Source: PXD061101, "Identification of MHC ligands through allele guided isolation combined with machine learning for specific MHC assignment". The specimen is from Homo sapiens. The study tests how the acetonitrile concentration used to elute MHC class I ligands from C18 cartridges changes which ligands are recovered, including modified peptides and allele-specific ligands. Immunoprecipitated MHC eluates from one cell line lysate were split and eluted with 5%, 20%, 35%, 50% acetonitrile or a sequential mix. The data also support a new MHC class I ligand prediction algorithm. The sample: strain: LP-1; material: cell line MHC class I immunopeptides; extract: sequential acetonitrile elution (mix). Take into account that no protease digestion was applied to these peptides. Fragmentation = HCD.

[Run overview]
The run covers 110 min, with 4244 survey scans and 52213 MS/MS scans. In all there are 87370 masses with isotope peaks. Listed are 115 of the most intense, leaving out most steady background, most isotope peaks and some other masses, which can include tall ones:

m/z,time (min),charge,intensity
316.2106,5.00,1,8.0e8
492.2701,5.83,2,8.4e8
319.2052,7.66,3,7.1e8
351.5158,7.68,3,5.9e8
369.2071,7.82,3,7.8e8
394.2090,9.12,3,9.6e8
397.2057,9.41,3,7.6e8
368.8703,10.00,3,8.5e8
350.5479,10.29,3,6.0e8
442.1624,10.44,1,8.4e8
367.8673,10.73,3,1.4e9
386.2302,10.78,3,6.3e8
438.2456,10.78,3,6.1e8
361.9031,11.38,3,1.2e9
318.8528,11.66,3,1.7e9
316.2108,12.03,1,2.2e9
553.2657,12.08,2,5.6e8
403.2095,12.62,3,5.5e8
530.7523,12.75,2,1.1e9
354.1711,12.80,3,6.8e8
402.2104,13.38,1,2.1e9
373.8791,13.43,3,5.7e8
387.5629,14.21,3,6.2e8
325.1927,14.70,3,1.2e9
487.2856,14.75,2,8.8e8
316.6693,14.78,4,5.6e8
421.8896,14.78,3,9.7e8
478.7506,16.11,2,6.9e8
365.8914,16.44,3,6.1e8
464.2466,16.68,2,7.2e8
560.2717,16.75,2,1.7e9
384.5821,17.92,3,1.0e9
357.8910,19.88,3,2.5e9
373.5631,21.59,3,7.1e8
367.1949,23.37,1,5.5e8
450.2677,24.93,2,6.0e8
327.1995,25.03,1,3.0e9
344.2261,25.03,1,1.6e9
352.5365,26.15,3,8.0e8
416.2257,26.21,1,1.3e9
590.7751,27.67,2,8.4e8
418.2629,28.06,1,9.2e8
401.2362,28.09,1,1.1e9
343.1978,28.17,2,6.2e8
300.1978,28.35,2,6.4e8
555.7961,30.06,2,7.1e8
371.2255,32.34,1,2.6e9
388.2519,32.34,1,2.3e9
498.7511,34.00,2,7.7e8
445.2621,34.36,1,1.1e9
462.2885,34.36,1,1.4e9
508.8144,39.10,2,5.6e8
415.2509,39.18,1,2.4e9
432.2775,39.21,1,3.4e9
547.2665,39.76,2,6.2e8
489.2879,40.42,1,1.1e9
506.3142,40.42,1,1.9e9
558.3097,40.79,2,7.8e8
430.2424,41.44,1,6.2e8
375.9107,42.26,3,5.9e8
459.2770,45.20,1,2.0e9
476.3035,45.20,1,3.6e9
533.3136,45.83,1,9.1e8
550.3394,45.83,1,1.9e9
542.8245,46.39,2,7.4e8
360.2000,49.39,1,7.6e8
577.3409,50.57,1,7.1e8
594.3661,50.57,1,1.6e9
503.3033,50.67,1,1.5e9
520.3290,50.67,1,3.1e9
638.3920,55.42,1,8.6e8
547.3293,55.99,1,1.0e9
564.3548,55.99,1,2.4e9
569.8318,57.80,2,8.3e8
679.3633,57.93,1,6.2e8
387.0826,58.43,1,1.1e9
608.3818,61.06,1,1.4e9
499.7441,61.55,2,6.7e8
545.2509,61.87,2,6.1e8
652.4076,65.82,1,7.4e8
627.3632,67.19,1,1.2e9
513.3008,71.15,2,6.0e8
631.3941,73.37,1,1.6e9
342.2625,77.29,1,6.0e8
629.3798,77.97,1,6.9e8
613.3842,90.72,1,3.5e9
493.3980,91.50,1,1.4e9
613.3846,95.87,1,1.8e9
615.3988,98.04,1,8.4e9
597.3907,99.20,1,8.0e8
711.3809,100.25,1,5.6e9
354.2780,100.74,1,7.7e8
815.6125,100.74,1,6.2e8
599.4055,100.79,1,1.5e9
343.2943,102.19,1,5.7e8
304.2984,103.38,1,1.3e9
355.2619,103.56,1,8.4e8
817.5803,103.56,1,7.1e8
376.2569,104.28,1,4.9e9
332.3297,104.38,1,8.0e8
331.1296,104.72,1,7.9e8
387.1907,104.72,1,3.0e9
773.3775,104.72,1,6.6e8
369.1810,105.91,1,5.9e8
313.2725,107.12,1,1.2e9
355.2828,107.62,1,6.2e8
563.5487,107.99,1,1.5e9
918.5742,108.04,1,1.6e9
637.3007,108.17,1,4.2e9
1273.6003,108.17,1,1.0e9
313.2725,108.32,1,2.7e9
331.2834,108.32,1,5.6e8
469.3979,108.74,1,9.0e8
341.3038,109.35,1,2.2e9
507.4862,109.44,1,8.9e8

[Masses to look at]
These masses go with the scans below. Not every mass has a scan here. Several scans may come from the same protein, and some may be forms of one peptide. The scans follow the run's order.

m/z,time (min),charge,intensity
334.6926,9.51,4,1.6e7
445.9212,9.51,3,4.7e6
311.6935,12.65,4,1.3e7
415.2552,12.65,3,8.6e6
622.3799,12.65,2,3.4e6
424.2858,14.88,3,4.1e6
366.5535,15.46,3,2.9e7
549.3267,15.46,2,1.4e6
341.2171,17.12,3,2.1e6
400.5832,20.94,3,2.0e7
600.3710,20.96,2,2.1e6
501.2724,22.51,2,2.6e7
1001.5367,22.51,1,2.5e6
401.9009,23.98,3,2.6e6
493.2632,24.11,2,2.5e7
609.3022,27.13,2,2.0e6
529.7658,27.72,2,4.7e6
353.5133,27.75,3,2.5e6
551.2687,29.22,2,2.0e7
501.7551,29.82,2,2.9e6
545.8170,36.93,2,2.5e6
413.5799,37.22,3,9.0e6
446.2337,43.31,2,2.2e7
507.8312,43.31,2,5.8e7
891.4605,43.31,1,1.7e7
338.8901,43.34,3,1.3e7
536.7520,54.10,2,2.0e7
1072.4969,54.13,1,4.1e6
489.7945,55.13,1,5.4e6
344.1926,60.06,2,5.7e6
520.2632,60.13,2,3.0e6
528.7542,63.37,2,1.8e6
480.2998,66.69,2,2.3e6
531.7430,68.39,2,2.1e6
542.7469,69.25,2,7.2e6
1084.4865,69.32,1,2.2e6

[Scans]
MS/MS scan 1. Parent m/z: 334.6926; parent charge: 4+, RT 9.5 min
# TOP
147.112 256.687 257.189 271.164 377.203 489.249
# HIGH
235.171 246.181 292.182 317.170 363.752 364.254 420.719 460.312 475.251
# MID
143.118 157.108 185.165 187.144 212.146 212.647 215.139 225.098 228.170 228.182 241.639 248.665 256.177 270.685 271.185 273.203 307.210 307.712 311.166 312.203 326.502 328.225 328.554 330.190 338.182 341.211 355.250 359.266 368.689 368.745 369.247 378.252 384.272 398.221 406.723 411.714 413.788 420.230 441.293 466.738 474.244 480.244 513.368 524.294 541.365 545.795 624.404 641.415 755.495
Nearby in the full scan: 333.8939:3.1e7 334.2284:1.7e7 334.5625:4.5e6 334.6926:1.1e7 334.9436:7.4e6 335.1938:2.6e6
Peak identities: y1 +K 147.112; y2 +V 246.181; y3 +I 359.266; y4²⁺ +H 248.665; y5²⁺ +S 292.182; y7²⁺ +PD 398.221; b4²⁺ 271.164; b6²⁺ +PD 377.203; b7²⁺ +S 420.719; b8²⁺ +H 489.249; b8³⁺ 326.502; b9²⁺ +I 545.795; y2-H2O 228.170; b4-NH3 524.294; b6-NH3²⁺ 368.689; b7-H2O²⁺ 411.714; b8-H2O²⁺ 480.244; prec-H2O⁴⁺ 330.190; int(SH) 225.098; int(SHI) 338.182
Candidate: RLRDPDSHIVK (prob. 99%)
Source protein: KIF-binding protein (KIFBP, Q96EK5)

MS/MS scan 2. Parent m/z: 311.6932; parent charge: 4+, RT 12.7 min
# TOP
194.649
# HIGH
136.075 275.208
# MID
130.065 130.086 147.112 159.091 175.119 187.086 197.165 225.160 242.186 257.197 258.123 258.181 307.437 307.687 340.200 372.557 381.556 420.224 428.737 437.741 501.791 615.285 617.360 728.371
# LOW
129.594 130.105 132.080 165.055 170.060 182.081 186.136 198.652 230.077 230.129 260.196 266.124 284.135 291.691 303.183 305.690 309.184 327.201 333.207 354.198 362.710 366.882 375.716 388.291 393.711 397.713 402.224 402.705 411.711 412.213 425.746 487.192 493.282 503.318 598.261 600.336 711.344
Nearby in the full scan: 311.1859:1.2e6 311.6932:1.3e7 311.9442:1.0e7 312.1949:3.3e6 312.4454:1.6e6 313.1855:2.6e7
Peak identities: y1 +K 147.112; y2 +K 275.208; y3 +I 388.291; y3²⁺ 194.649; y4 +D 503.318; y5 +N 617.360; y5²⁺ 309.184; y6²⁺ +W 402.224; y7²⁺ +A 437.741; y8²⁺ +K 501.791; y9³⁺ +L 372.557; b2 +KL 242.186; b7²⁺ 428.737; y1-NH3 130.086; y2-H2O 257.197; y2-NH3 258.181; y2-NH3²⁺ 129.594; y3-NH3²⁺ 186.136; y5-NH3 600.336; y6-NH3²⁺ 393.711; b2-NH3 225.160; b5-NH3²⁺ 305.690; b6-NH3²⁺ 362.710; b7-NH3²⁺ 420.224; prec-NH3⁴⁺ 307.437; int(ND) 230.077; int(AW-CO) 230.129; int(AW) 258.123; int(AWND) 487.192; W immonium 159.091; prec-NH3⁴⁺+i 307.687
Candidate: KLKAWNDIKK (prob. 99%)
Source protein: Large ribosomal subunit protein uL4 (RPL4, P36578)

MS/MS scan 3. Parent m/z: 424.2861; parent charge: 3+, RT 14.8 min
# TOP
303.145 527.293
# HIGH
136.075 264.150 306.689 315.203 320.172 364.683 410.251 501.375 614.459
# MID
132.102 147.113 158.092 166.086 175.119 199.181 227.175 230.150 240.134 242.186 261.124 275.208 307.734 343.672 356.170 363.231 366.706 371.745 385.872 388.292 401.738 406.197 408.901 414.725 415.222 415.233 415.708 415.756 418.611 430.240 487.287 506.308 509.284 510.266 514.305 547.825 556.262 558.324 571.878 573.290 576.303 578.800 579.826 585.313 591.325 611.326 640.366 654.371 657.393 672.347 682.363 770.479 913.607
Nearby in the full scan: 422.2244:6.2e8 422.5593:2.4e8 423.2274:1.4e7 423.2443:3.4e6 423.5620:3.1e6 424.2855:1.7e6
Peak identities: y1 +K 147.113; y2 +K 275.208; y3 +L 388.292; y4 +L 501.375; y5 +L 614.459; y5²⁺ 307.734; y8 +EAV 913.607; y10²⁺ +TK 571.878; b2 +KT 230.150; b4 +KE 487.287; b5 +A 558.324; b6 +V 657.393; b7 +L 770.479; b6-NH3 640.366; prec-NH3³⁺ 418.611
Candidate: KTKEAVLLLKK (prob. 99%)
Source protein: Large ribosomal subunit protein uL4 (RPL4, P36578)

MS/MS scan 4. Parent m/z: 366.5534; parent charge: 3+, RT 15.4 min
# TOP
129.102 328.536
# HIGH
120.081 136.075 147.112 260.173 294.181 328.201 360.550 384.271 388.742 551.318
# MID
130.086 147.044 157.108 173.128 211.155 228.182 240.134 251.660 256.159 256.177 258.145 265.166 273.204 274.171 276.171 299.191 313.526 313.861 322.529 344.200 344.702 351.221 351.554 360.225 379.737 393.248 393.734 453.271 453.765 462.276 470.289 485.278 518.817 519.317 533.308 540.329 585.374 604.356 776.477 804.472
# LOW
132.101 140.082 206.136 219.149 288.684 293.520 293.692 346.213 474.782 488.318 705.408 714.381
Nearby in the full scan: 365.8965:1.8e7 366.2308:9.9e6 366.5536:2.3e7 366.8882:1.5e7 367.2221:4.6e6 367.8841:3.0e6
Peak identities: y1 +K 147.112; y2 +F 294.181; y3 +V 393.248; y5 +GT 551.318; y6 +Y 714.381; b2 +RV 256.177; b3 +K 384.271; b4²⁺ +Y 274.171; b5 +G 604.356; b6 +T 705.408; b7 +V 804.472; y1-H2O 129.102; y1-NH3 130.086; y2-H2O 276.171; y5-H2O 533.308; b2-NH3²⁺ 120.081; b4-H2O²⁺ 265.166; b6-H2O²⁺ 344.200; b7-H2O²⁺ 393.734; a2 228.182; a7 776.477; prec-H2O³⁺ 360.550; int(GTV-H2O) 240.134; int(GTV) 258.145; Y immonium 136.075
Candidate: RVKYGTVFK (prob. 99%)
Source protein: Paired amphipathic helix protein Sin3a (SIN3A, Q96ST3)

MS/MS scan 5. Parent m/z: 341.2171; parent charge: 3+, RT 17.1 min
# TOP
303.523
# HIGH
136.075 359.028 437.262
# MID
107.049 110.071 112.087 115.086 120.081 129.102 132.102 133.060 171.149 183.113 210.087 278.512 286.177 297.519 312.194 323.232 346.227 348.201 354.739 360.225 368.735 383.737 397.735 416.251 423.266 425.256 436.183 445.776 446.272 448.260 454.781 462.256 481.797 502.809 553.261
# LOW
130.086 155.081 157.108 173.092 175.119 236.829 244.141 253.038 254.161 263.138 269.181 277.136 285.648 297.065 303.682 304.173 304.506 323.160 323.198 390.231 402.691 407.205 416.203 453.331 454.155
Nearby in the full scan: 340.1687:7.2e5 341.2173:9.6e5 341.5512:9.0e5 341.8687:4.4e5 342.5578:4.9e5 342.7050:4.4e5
Peak identities: y1 +L 132.102; y3 +PG 286.177; b2 +RP 254.161; b5²⁺ +RRG 312.194; b6²⁺ +I 368.735; b8²⁺ +PG 445.776; b5-NH3²⁺ 303.682; b6-NH3²⁺ 360.225; b8-NH3²⁺ 437.262; R-NH3 immonium 112.087
Candidate: RPRRGIPGL (prob. 85%)
Source protein: Multifunctional protein CAD (CAD, P27708)

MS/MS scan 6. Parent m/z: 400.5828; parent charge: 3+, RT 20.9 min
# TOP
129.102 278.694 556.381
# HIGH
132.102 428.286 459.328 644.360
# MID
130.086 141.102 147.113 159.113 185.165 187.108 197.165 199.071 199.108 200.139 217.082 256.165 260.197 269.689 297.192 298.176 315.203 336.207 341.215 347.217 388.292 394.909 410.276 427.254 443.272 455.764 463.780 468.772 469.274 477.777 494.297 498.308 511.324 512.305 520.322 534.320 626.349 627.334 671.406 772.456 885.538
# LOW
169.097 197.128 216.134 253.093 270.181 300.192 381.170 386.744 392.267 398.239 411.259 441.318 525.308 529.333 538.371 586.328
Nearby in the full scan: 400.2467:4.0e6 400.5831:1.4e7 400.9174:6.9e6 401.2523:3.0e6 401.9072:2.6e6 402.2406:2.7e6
Peak identities: y1 +K 147.113; y2 +L 260.197; y3 +K 388.292; y4 +A 459.328; y5 +P 556.381; y5²⁺ 278.694; y6 +D 671.406; y6²⁺ 336.207; y7 +T 772.456; y8 +L 885.538; y8²⁺ 443.272; b2 +KS 216.134; b3 +V 315.203; b4 +L 428.286; b5 +T 529.333; b6 +D 644.360; y1-H2O 129.102; y1-NH3 130.086; y4-H2O 441.318; y5-NH3²⁺ 270.181; b2-NH3 199.108; b3-H2O 297.192; b3-NH3 298.176; b4-H2O 410.276; b4-NH3 411.259; b5-H2O 511.324; b5-NH3 512.305; b5-H2O²⁺ 256.165; b6-H2O 626.349; b6-NH3 627.334; prec-NH3³⁺ 394.909; int(PA-CO) 141.102; int(SV-CO) 159.113; int(PA) 169.097; int(SV) 187.108; int(TD-H2O) 199.071; int(AK) 200.139; int(TD) 217.082; int(SVL) 300.192
Candidate: KSVLTDPAKLK (prob. 99%)
Source protein: Lysine-specific demethylase 3A (KDM3A, Q9Y4C1)

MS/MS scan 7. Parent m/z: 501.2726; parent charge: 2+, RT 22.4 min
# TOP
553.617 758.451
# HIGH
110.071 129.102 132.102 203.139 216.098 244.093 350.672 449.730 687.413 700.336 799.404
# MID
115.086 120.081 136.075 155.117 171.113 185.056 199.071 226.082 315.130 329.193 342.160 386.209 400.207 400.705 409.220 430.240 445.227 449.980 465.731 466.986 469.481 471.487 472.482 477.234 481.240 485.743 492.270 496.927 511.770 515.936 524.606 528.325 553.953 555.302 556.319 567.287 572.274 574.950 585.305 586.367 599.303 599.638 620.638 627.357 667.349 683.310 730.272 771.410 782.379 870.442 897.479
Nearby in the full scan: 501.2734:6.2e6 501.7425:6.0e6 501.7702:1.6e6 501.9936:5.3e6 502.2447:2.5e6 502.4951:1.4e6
Peak identities: y1 +L 132.102; y2 +A 203.139; y5 +RQV 586.367; y6 +T 687.413; y7 +A 758.451; b2 +NE 244.093; b3 +A 315.130; b5 +TR 572.274; b6 +Q 700.336; b6²⁺ 350.672; b7 +V 799.404; b7²⁺ 400.207; b8 +A 870.442; b2-H2O 226.082; b6-NH3 683.310; b6-NH3²⁺ 342.160; b7-NH3 782.379; a2 216.098; a7 771.410; prec-H2O²⁺ 492.270; int(VA) 171.113; int(ATR) 329.193; b7²⁺+i 400.705
Candidate: NEATRQVAL (prob. 99%)
Source protein: Zinc-regulated GTPase metalloprotein activator 1E (ZNG1E, Q5RIA9) (or a close relative)

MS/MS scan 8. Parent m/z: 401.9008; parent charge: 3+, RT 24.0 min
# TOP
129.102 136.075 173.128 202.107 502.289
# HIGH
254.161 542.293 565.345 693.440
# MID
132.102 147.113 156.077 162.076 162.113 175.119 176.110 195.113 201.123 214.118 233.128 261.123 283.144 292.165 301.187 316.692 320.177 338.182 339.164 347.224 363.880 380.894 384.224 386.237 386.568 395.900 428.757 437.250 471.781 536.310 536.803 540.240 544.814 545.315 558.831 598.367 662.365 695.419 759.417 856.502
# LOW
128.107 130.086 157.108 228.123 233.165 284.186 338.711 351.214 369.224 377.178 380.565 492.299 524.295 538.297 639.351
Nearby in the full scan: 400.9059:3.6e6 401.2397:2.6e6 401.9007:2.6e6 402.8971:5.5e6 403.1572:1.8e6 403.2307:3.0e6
Peak identities: y1 +R 175.119; y2 +Y 338.182; y3 +V 437.250; y4 +K 565.345; y5 +K 693.440; y5²⁺ 347.224; y6 +Y 856.502; y6²⁺ 428.757; y7²⁺ +F 502.289; y8²⁺ +L 558.831; b2 +SL 201.123; b5 +FYK 639.351; b5²⁺ 320.177; b6²⁺ +K 384.224; y1-H2O 157.108; y5-NH3²⁺ 338.711; a2 173.128; prec-H2O³⁺ 395.900; int(YK) 292.165; Y immonium 136.075
Candidate: SLFYKKVYR (prob. 99%)
Source protein: Retinoblastoma-associated protein (RB1, P06400)

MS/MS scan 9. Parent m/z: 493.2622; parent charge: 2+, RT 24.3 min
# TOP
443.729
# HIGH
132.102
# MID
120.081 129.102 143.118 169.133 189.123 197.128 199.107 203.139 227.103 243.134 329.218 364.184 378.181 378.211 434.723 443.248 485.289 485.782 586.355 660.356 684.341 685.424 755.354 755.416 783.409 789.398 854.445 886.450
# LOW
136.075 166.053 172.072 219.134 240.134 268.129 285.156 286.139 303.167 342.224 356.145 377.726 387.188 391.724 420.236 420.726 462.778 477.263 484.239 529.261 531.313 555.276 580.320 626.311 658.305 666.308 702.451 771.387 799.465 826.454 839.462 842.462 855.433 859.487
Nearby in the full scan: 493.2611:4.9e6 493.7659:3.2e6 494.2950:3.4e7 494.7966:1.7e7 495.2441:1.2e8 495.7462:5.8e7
Peak identities: y1 +L 132.102; y5 531.313; y6 +E 660.356; y7 +E 789.398; y8 +P 886.450; y8²⁺ 443.729; b2 +VP 197.128; y2-H2O 243.134; y7-H2O 771.387; y8-H2O²⁺ 434.723; a2 169.133; int(PE-CO) 199.107; int(PE) 227.103; int(PEE) 356.145; int(EEK) 387.188; int(PEEK) 484.239; int(PEEKA) 555.276; int(PEEKAA) 626.311
Candidate: VPEEKAAEL (prob. 95%)
Source protein: TBC1 domain family member 23 (TBC1D23, Q9NUY8)

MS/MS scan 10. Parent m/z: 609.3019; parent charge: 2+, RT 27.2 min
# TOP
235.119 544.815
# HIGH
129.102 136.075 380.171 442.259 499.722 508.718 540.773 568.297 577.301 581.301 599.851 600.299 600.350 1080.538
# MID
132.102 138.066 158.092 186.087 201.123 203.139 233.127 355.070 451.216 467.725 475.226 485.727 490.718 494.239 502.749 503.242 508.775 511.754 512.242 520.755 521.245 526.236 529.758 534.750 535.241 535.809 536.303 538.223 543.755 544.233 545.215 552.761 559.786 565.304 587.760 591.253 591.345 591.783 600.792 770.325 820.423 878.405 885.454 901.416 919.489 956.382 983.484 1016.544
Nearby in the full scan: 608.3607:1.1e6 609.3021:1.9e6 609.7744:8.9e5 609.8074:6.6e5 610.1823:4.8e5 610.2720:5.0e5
Peak identities: y1 +L 132.102; y2 +A 203.139; y7 820.423; y8 +Y 983.484; y9 +P 1080.538; y9²⁺ 540.773; b2 +HP 235.119; b4 +YM[Oxidation] 545.215; b7 +KDL 901.416; b7²⁺ 451.216; b9²⁺ +NA 543.755; y8-CH4SO 919.489; y9-CH4SO 1016.544; y9-CH4SO²⁺ 508.775; b3-H2O 380.171; b6-H2O 770.325; b8-NH3²⁺ 499.722; b9-H2O²⁺ 534.750; b9-NH3²⁺ 535.241; prec-CH4SO²⁺ 577.301; prec-H2O²⁺ 600.299; prec-NH3²⁺ 600.792; Y immonium 136.075
Candidate: HPYM[Oxidation]KDLNAL (prob. 99%)
Source protein: NEDD4-binding protein 1 (N4BP1, O75113)

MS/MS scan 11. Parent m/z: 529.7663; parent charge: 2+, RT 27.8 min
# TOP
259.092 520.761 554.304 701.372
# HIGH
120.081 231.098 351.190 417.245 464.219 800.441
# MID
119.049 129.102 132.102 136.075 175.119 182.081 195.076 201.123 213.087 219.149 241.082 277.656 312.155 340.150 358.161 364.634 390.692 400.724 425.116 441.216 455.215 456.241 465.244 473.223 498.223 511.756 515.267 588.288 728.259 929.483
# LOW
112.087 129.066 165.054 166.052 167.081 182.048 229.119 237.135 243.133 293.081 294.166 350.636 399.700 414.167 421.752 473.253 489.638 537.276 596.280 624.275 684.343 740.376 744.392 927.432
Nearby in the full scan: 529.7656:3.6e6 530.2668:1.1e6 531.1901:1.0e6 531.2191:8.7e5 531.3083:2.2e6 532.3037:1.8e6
Peak identities: y1 +L 132.102; y3 +RE 417.245; y4 +H 554.304; y4²⁺ 277.656; y5 +F 701.372; y5²⁺ 351.190; y6 +V 800.441; y6²⁺ 400.724; y7 +E 929.483; y7²⁺ 465.244; b2 +EE 259.092; b3 +V 358.161; b6²⁺ +FHR 399.700; b7 +E 927.432; b7²⁺ 464.219; y2-H2O 243.133; y4-NH3 537.276; y5-NH3 684.343; y7-H2O²⁺ 456.241; b2-H2O 241.082; b3-H2O 340.150; b5-H2O 624.275; b6-H2O²⁺ 390.692; b7-H2O²⁺ 455.215; a2 231.098; prec-H2O²⁺ 520.761; int(EV-CO) 201.123; int(EV) 229.119; int(HR) 294.166; R-NH3 immonium 112.087; F immonium 120.081
Candidate: EEVFHREL (prob. 99%)
Source protein: Transmembrane protein 43 (TMEM43, Q9BTV4)

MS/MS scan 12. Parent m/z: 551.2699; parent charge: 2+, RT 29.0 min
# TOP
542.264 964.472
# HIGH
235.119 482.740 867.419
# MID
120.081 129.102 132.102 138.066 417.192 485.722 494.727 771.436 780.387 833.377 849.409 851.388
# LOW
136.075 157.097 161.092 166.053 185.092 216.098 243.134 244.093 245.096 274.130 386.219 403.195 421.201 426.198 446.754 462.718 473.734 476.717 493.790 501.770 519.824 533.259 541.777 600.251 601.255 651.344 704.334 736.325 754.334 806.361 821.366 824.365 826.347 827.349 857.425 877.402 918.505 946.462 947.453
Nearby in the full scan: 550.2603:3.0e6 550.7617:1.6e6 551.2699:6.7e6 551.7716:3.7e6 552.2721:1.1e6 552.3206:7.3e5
Peak identities: y1 +L 132.102; y5 651.344; y6 +E 780.387; y7 +S 867.419; y8 +P 964.472; y8²⁺ 482.740; b2 +HP 235.119; b7²⁺ 421.201; b8²⁺ +E 485.722; y2-H2O 243.134; y7-H2O 849.409; y8-H2O 946.462; y8-NH3 947.453; y8-H2O²⁺ 473.734; b7-NH3 824.365; b8-H2O²⁺ 476.717; prec-H2O²⁺ 542.264; int(PS-CO) 157.097; int(PS) 185.092; int(PSERSF) 704.334; F immonium 120.081
Candidate: HPSERSFEL (prob. 99%)
Source protein: Mitotic deacetylase-associated SANT domain protein (MIDEAS, Q6PJG2)

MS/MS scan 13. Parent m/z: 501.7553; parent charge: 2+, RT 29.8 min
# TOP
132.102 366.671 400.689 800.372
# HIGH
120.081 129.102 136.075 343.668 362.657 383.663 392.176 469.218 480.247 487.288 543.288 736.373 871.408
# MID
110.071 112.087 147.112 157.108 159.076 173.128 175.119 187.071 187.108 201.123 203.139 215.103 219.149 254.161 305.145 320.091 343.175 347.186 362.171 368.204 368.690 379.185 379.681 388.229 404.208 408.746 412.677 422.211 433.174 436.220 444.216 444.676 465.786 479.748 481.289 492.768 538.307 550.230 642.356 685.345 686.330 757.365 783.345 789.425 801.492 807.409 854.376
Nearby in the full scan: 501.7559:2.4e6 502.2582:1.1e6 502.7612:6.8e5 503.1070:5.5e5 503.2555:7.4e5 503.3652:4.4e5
Peak identities: y1 +L 132.102; y2 +A 203.139; b3 +NPR 368.204; b4 +I 481.289; b5 +G 538.307; b6 +M[Oxidation] 685.345; b6²⁺ 343.175; b7 +D 800.372; b7²⁺ 400.689; b8 +A 871.408; y8-NH3²⁺ 436.220; b7-CH4SO 736.373; b7-NH3 783.345; b7-NH3²⁺ 392.176; b8-CH4SO 807.409; b8-NH3 854.376; int(GM[Oxidation]D) 320.091; int(IGM[Oxidation]D) 433.174; int(PRIGM[Oxidation]D) 686.330; R-NH3 immonium 112.087
Candidate: NPRIGM[Oxidation]DAL (prob. 99%)
Source protein: Pre-mRNA-splicing factor ATP-dependent RNA helicase PRP16 (DHX38, Q92620)

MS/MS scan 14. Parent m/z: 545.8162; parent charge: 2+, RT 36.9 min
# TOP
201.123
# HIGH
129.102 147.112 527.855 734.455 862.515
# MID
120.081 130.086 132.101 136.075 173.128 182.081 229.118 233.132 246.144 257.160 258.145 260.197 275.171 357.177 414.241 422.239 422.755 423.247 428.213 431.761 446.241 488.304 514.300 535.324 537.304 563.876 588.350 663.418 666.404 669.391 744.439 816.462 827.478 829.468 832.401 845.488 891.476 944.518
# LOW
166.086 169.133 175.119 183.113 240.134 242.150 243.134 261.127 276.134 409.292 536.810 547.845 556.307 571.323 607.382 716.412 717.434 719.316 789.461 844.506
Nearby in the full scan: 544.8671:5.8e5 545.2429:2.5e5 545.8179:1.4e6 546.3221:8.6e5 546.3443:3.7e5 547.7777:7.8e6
Peak identities: y1 +K 147.112; y2 +Q 275.171; y3 +F 422.239; y4 +I 535.324; y5 +K 663.418; y6 +A 734.455; y7 +Q 862.515; y7²⁺ 431.761; y8²⁺ +L 488.304; b2 +DL 229.118; b3 +Q 357.177; b4 +A 428.213; b5 +K 556.307; b6 +I 669.391; b7 +F 816.462; b8 +Q 944.518; y1-H2O 129.102; y1-NH3 130.086; y2-H2O 257.160; y2-NH3 258.145; y6-NH3 717.434; y7-NH3 845.488; y7-NH3²⁺ 423.247; a2 201.123; prec-H2O²⁺ 536.810; prec-NH3²⁺ 537.304; int(LQ) 242.150; int(FQ) 276.134; F immonium 120.081
Candidate: DLQAKIFQK (prob. 99%)
Source protein: Pre-mRNA-splicing factor ATP-dependent RNA helicase PRP16 (DHX38, Q92620)

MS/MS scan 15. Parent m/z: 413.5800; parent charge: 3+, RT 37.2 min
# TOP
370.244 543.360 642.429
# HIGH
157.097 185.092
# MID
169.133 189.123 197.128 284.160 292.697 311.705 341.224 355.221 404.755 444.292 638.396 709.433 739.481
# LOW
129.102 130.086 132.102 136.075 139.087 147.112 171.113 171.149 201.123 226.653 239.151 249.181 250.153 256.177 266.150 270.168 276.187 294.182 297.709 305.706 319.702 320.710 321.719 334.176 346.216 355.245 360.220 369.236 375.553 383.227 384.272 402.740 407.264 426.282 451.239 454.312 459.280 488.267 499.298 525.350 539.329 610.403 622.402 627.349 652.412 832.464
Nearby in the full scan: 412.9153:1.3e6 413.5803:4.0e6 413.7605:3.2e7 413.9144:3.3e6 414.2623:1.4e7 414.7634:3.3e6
Peak identities: y1 +K 147.112; y2 +F 294.182; y3 +I 407.264; y5 +GY 627.349; b2 +RV 256.177; b3 +K 384.272; b4 +D 499.298; b4²⁺ 250.153; b7 +IGY 832.464; y1-H2O 129.102; y1-NH3 130.086; b2-NH3 239.151; Y immonium 136.075
Candidate: RVKDIGYIFK (prob. 90%)
Source protein: Retinoblastoma-associated protein (RB1, P06400)
Likely co-fragmented peptide: SPVVRVAV (2+, m/z 413.76): b2 185.092; y2 189.123; b3 284.160; b4 383.227; y4 444.292; b5 539.329; y5 543.360; b6 638.396; y6 642.429; b7 709.433; y7 739.481

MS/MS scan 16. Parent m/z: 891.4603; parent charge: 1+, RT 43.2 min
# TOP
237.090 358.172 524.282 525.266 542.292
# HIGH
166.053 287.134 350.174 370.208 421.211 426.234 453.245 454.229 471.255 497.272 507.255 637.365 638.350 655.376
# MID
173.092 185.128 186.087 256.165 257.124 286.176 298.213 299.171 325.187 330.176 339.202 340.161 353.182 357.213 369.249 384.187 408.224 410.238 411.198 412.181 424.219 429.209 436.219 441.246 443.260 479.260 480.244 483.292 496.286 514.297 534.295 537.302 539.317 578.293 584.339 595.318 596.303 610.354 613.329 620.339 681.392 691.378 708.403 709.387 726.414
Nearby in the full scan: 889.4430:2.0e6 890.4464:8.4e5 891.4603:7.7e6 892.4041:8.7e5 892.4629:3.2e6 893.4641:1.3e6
Peak identities: y1 +M[Oxidation] 166.053; y2 +A 237.090; y3 +L 350.174; y4 +A 421.211; y5 +L 534.295; b2 +TA 173.092; b3 +N 287.134; b4 +A 358.172; b5 +L 471.255; b6 +A 542.292; b7 +L 655.376; b8 +A 726.414; y3-CH4SO 286.176; y4-CH4SO 357.213; b4-H2O 340.161; b5-H2O 453.245; b5-NH3 454.229; b6-H2O 524.282; b6-NH3 525.266; b7-H2O 637.365; b7-NH3 638.350; b8-H2O 708.403; b8-NH3 709.387; a4 330.176; a5 443.260; a6 514.297; int(AL) 185.128; int(AN) 186.087; int(ALA) 256.165; int(ANA) 257.124; int(LAL) 298.213; int(NAL) 299.171; int(ALAL) 369.249; int(ANAL) 370.208
Candidate: TANALALAM[Oxidation] (prob. 99%)
Source protein: Proteasome subunit beta type-6 (PSMB6, P28072)

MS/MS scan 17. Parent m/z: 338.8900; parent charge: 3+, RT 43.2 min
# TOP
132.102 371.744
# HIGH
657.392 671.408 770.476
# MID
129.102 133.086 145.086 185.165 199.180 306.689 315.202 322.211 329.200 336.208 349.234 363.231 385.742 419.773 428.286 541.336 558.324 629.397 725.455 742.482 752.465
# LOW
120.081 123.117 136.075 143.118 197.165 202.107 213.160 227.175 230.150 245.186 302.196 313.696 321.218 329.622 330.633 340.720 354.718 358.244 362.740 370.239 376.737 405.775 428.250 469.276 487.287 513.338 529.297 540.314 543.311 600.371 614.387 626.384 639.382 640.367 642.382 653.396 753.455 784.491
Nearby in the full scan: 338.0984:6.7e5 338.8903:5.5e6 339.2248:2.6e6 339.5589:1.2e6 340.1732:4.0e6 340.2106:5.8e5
Relative to scan 3, this peptide measures about 256.19 Da lighter. Recurring here: scan 3's b2, b4, b5, b6 and b7. Shifted by that mass: that scan's y3 to 132.102 (y1 here), y4 to 245.186 (y2 here).
Peak identities: y1 +L 132.102; y2 +L 245.186; b2 +KT 230.150; b3 +K 358.244; b4 +E 487.287; b5 +A 558.324; b6 +V 657.392; b6²⁺ 329.200; b7 +L 770.476; b7²⁺ 385.742; y2-H2O 227.175; b4-H2O 469.276; b5-H2O 540.314; b6-H2O 639.382; b6-NH3 640.367; b7-H2O 752.465; b7-NH3 753.455; b7-H2O²⁺ 376.737; a6 629.397; a7 742.482; int(VL-CO) 185.165; int(VL) 213.160; int(KEAV) 428.250
Candidate: KTKEAVLLL (prob. 99%)
Source protein: Large ribosomal subunit protein uL4 (RPL4, P36578)

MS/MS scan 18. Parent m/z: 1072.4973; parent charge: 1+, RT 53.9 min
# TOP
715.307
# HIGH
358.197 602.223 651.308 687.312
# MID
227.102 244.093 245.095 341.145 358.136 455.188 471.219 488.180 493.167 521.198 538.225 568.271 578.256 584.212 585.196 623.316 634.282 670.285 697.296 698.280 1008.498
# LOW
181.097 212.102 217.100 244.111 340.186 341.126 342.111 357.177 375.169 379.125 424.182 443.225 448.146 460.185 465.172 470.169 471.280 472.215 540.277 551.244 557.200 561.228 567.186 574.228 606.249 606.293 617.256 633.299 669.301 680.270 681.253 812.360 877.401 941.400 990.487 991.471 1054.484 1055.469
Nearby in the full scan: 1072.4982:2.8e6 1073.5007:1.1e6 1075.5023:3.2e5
Peak identities: y3 +PEL 358.197; y4 +I 471.280; b2 +M[Oxidation]P 245.095; b4 +NE 488.180; b5 +N 602.223; b6 +I 715.307; b7 +P 812.360; b8 +E 941.400; y3-H2O 340.186; b2-CH4SO 181.097; b4-CH4SO 424.182; b4-H2O 470.169; b5-CH4SO 538.225; b5-H2O 584.212; b5-NH3 585.196; b6-CH4SO 651.308; b6-H2O 697.296; b6-NH3 698.280; b8-CH4SO 877.401; a2 217.100; a4 460.185; a5 574.228; a6 687.312; prec-CH4SO 1008.498; prec-H2O 1054.484; prec-NH3 1055.469; int(PN) 212.102; int(PE) 227.102; int(NE) 244.093; int(PNE) 341.145; int(ENI) 357.177; int(NEN) 358.136; int(PNEN) 455.188; int(NENI) 471.219; int(PNENI) 568.271
Candidate: M[Oxidation]PNENIPEL (prob. 99%)
Source protein: Nuclear receptor-binding protein (NRBP1, Q9UHY1)

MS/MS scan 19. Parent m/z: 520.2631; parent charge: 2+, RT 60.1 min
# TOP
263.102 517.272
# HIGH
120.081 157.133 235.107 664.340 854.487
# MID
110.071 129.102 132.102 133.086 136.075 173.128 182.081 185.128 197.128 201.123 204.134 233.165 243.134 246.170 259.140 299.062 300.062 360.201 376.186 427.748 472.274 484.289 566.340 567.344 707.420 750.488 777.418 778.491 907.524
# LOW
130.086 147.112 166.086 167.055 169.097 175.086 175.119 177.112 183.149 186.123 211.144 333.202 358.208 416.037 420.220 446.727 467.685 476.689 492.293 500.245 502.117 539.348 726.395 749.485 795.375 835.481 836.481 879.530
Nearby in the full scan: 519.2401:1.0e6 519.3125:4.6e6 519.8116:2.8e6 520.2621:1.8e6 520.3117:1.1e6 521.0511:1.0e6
Peak identities: y1 +R 175.119; y4 +ASS 420.220; y5 +P 517.272; y5²⁺ 259.140; y6 +F 664.340; y7 +L 777.418; b2 +DF 263.102; b3 +L 376.186; y5-NH3 500.245; a2 235.107; int(PA) 169.097; F immonium 120.081
Candidate: DFLFPASSR (prob. 99%)
Source protein: Protein c-Fos (FOS, P01100)

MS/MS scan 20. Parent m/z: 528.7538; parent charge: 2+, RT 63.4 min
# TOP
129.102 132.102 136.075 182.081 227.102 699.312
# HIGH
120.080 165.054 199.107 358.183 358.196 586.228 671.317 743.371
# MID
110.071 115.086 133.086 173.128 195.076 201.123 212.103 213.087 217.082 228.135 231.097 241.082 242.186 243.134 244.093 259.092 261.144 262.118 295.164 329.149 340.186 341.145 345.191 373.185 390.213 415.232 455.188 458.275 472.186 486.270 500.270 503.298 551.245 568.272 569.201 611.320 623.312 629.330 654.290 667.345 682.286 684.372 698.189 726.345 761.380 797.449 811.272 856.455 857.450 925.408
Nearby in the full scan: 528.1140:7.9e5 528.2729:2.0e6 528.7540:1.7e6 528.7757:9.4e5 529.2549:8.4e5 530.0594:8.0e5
Relative to scan 18, this peptide measures about 16.00 Da lighter. The peaks in common include that scan's y3. Shifted by that mass: that scan's b4 to 472.186, b5 to 586.228, b6 to 699.312, b8 to 925.408.
Peak identities: y1 +L 132.102; y2 +E 261.144; y3 +P 358.196; b4 472.186; b5 +N 586.228; b6 +I 699.312; b8 +PE 925.408; y2-H2O 243.134; y3-H2O 340.186; b5-NH3 569.201; b6-NH3 682.286; a6 671.317; int(PNE) 341.145; int(PNEN) 455.188; int(PNENI) 568.272
Candidate: MPNENIPEL (prob. 98%)
Source protein: Nuclear receptor-binding protein (NRBP1, Q9UHY1)

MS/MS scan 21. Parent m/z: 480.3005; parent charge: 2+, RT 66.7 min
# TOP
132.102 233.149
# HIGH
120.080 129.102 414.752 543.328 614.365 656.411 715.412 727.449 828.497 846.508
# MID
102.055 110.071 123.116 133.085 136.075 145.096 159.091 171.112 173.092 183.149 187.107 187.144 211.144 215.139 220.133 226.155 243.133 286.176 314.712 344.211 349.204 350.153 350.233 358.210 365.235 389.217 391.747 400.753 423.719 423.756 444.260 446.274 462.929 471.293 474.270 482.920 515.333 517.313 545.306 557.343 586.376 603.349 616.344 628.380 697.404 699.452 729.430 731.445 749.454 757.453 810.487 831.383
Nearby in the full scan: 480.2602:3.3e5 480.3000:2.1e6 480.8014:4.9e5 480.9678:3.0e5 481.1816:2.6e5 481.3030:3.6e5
Peak identities: y1 +L 132.102; y2 +T 233.149; y7 749.454; y8 +P 846.508; y8²⁺ 423.756; b2 +IP 211.144; b5 +KFA 557.343; b6 +V 656.411; b7 +A 727.449; b8 +T 828.497; b8²⁺ 414.752; y2-H2O 215.139; y3-H2O 286.176; y6-H2O 603.349; y7-H2O 731.445; b8-H2O 810.487; a2 183.149; a7 699.452; prec-H2O²⁺ 471.293; int(AT-CO) 145.096; int(AV) 171.112; int(AT) 173.092; int(PK) 226.155; int(FAVA) 389.217; int(PKFA) 444.260; int(KFAV) 446.274; int(PKFAV) 543.328; int(PKFAVA) 614.365; F immonium 120.080
Candidate: IPKFAVATL (prob. 99%)
Source protein: Proteasome subunit beta type-6 (PSMB6, P28072)

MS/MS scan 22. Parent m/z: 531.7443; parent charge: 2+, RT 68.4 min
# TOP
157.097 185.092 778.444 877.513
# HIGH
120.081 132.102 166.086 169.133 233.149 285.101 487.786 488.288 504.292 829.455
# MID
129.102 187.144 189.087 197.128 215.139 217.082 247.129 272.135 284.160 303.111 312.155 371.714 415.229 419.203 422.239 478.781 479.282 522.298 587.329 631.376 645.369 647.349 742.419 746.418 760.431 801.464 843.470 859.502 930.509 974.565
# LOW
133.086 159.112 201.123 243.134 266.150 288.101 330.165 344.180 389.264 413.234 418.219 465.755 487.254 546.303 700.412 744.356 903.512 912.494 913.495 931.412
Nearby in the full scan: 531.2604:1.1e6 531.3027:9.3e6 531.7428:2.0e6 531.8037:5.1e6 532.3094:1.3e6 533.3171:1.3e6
Peak identities: none
Candidate: no peptide assigned
Part of the spectrum fits: SPVFRLETL (2+, m/z 531.30): y1 132.102; b2 185.092; y2 233.149; b3 284.160; b5 587.329; y5 631.376; b6 700.412; y6 778.444; b7 829.455; y7 877.513; b8 930.509; y8 974.565

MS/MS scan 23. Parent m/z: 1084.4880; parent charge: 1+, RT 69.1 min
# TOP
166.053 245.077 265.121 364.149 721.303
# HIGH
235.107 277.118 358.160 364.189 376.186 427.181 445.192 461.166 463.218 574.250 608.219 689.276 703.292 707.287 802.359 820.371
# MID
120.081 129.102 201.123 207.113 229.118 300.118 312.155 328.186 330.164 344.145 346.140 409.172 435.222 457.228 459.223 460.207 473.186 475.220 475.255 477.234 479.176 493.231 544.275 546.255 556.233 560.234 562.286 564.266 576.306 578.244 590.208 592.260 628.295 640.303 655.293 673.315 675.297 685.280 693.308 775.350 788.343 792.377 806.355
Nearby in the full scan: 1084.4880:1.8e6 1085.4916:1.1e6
Peak identities: y1 +M[Oxidation] 166.053; y2 +V 265.121; y3 +V 364.189; y4 +E 493.231; y5 +F 640.303; b2 +DE 245.077; b3 +I 358.160; b4 +S 445.192; b5 +F 592.260; b6 +E 721.303; b7 +V 820.371; y2-CH4SO 201.123; y4-H2O 475.220; y5-CH4SO 576.306; b4-H2O 427.181; b5-H2O 574.250; b6-H2O 703.292; b7-H2O 802.359; a3 330.164; a5 564.266; a6 693.308; a7 792.377; int(SF-CO) 207.113; int(EV) 229.118; int(SF) 235.107; int(FE) 277.118; int(EVV) 328.186; int(SFE-H2O) 346.140; int(SFE) 364.149; int(FEV) 376.186; int(SFEV) 463.218; int(FEVV) 475.255; int(EISF) 477.234; F immonium 120.081
Candidate: DEISFEVVM[Oxidation] (prob. 99%)
Source protein: Multifunctional protein CAD (CAD, P27708)

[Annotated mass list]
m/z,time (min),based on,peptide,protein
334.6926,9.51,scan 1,RLRDPDSHIVK,KIFBP
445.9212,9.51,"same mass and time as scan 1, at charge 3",RLRDPDSHIVK,KIFBP
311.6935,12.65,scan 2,KLKAWNDIKK,RPL4
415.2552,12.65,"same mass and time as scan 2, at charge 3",KLKAWNDIKK,RPL4
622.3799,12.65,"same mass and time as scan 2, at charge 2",KLKAWNDIKK,RPL4
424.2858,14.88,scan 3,KTKEAVLLLKK,RPL4
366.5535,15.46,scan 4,RVKYGTVFK,SIN3A
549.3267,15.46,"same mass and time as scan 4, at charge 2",RVKYGTVFK,SIN3A
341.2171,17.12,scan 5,RPRRGIPGL,CAD
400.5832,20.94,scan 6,KSVLTDPAKLK,KDM3A
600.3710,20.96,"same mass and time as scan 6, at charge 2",KSVLTDPAKLK,KDM3A
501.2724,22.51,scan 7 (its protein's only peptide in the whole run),NEATRQVAL,ZNG1E (or a close relative) (rests on one peptide)
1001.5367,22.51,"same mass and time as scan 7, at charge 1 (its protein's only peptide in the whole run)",NEATRQVAL,ZNG1E (or a close relative) (rests on one peptide)
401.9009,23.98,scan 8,SLFYKKVYR,RB1
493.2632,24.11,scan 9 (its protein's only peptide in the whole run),VPEEKAAEL,TBC1D23 (rests on one peptide)
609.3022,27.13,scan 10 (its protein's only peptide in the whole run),HPYM[Oxidation]KDLNAL,N4BP1 (rests on one peptide)
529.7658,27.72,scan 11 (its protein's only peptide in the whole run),EEVFHREL,TMEM43 (rests on one peptide)
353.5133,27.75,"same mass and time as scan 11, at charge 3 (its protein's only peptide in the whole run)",EEVFHREL,TMEM43 (rests on one peptide)
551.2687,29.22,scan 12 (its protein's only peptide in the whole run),HPSERSFEL,MIDEAS (rests on one peptide)
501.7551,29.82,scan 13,NPRIGM[Oxidation]DAL,DHX38
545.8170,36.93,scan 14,DLQAKIFQK,DHX38
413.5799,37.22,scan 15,RVKDIGYIFK,RB1
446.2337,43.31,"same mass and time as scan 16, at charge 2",TANALALAM[Oxidation],PSMB6
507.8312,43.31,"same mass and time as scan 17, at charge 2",KTKEAVLLL,RPL4
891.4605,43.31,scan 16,TANALALAM[Oxidation],PSMB6
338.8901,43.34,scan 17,KTKEAVLLL,RPL4
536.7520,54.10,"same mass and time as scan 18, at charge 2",M[Oxidation]PNENIPEL,NRBP1
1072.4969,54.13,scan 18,M[Oxidation]PNENIPEL,NRBP1
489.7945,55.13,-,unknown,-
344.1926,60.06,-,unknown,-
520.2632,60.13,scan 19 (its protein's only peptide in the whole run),DFLFPASSR,FOS (rests on one peptide)
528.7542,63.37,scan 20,MPNENIPEL,NRBP1
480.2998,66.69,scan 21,IPKFAVATL,PSMB6
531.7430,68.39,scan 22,unknown,-
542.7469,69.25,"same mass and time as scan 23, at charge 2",DEISFEVVM[Oxidation],CAD
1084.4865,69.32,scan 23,DEISFEVVM[Oxidation],CAD

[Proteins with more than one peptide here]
- Scans 2, 3 and 17: 3 peptides of Large ribosomal subunit protein uL4 (RPL4, P36578). These scans cover residues 163-182 of its 427 residues.
- Scans 5 and 23: 2 peptides of Multifunctional protein CAD (CAD, P27708). These scans cover residues 992-1000 and 1836-1844 of its 2225 residues.
- Scans 8 and 15: 2 peptides of Retinoblastoma-associated protein (RB1, P06400). These scans cover residues 418-427 and 648-656 of its 928 residues.
- Scans 13 and 14: 2 peptides of Pre-mRNA-splicing factor ATP-dependent RNA helicase PRP16 (DHX38, Q92620). These scans cover residues 785-793 and 832-840 of its 1227 residues.
- Scans 16 and 21: 2 peptides of Proteasome subunit beta type-6 (PSMB6, P28072). These scans cover residues 190-198 and 228-236 of its 239 residues.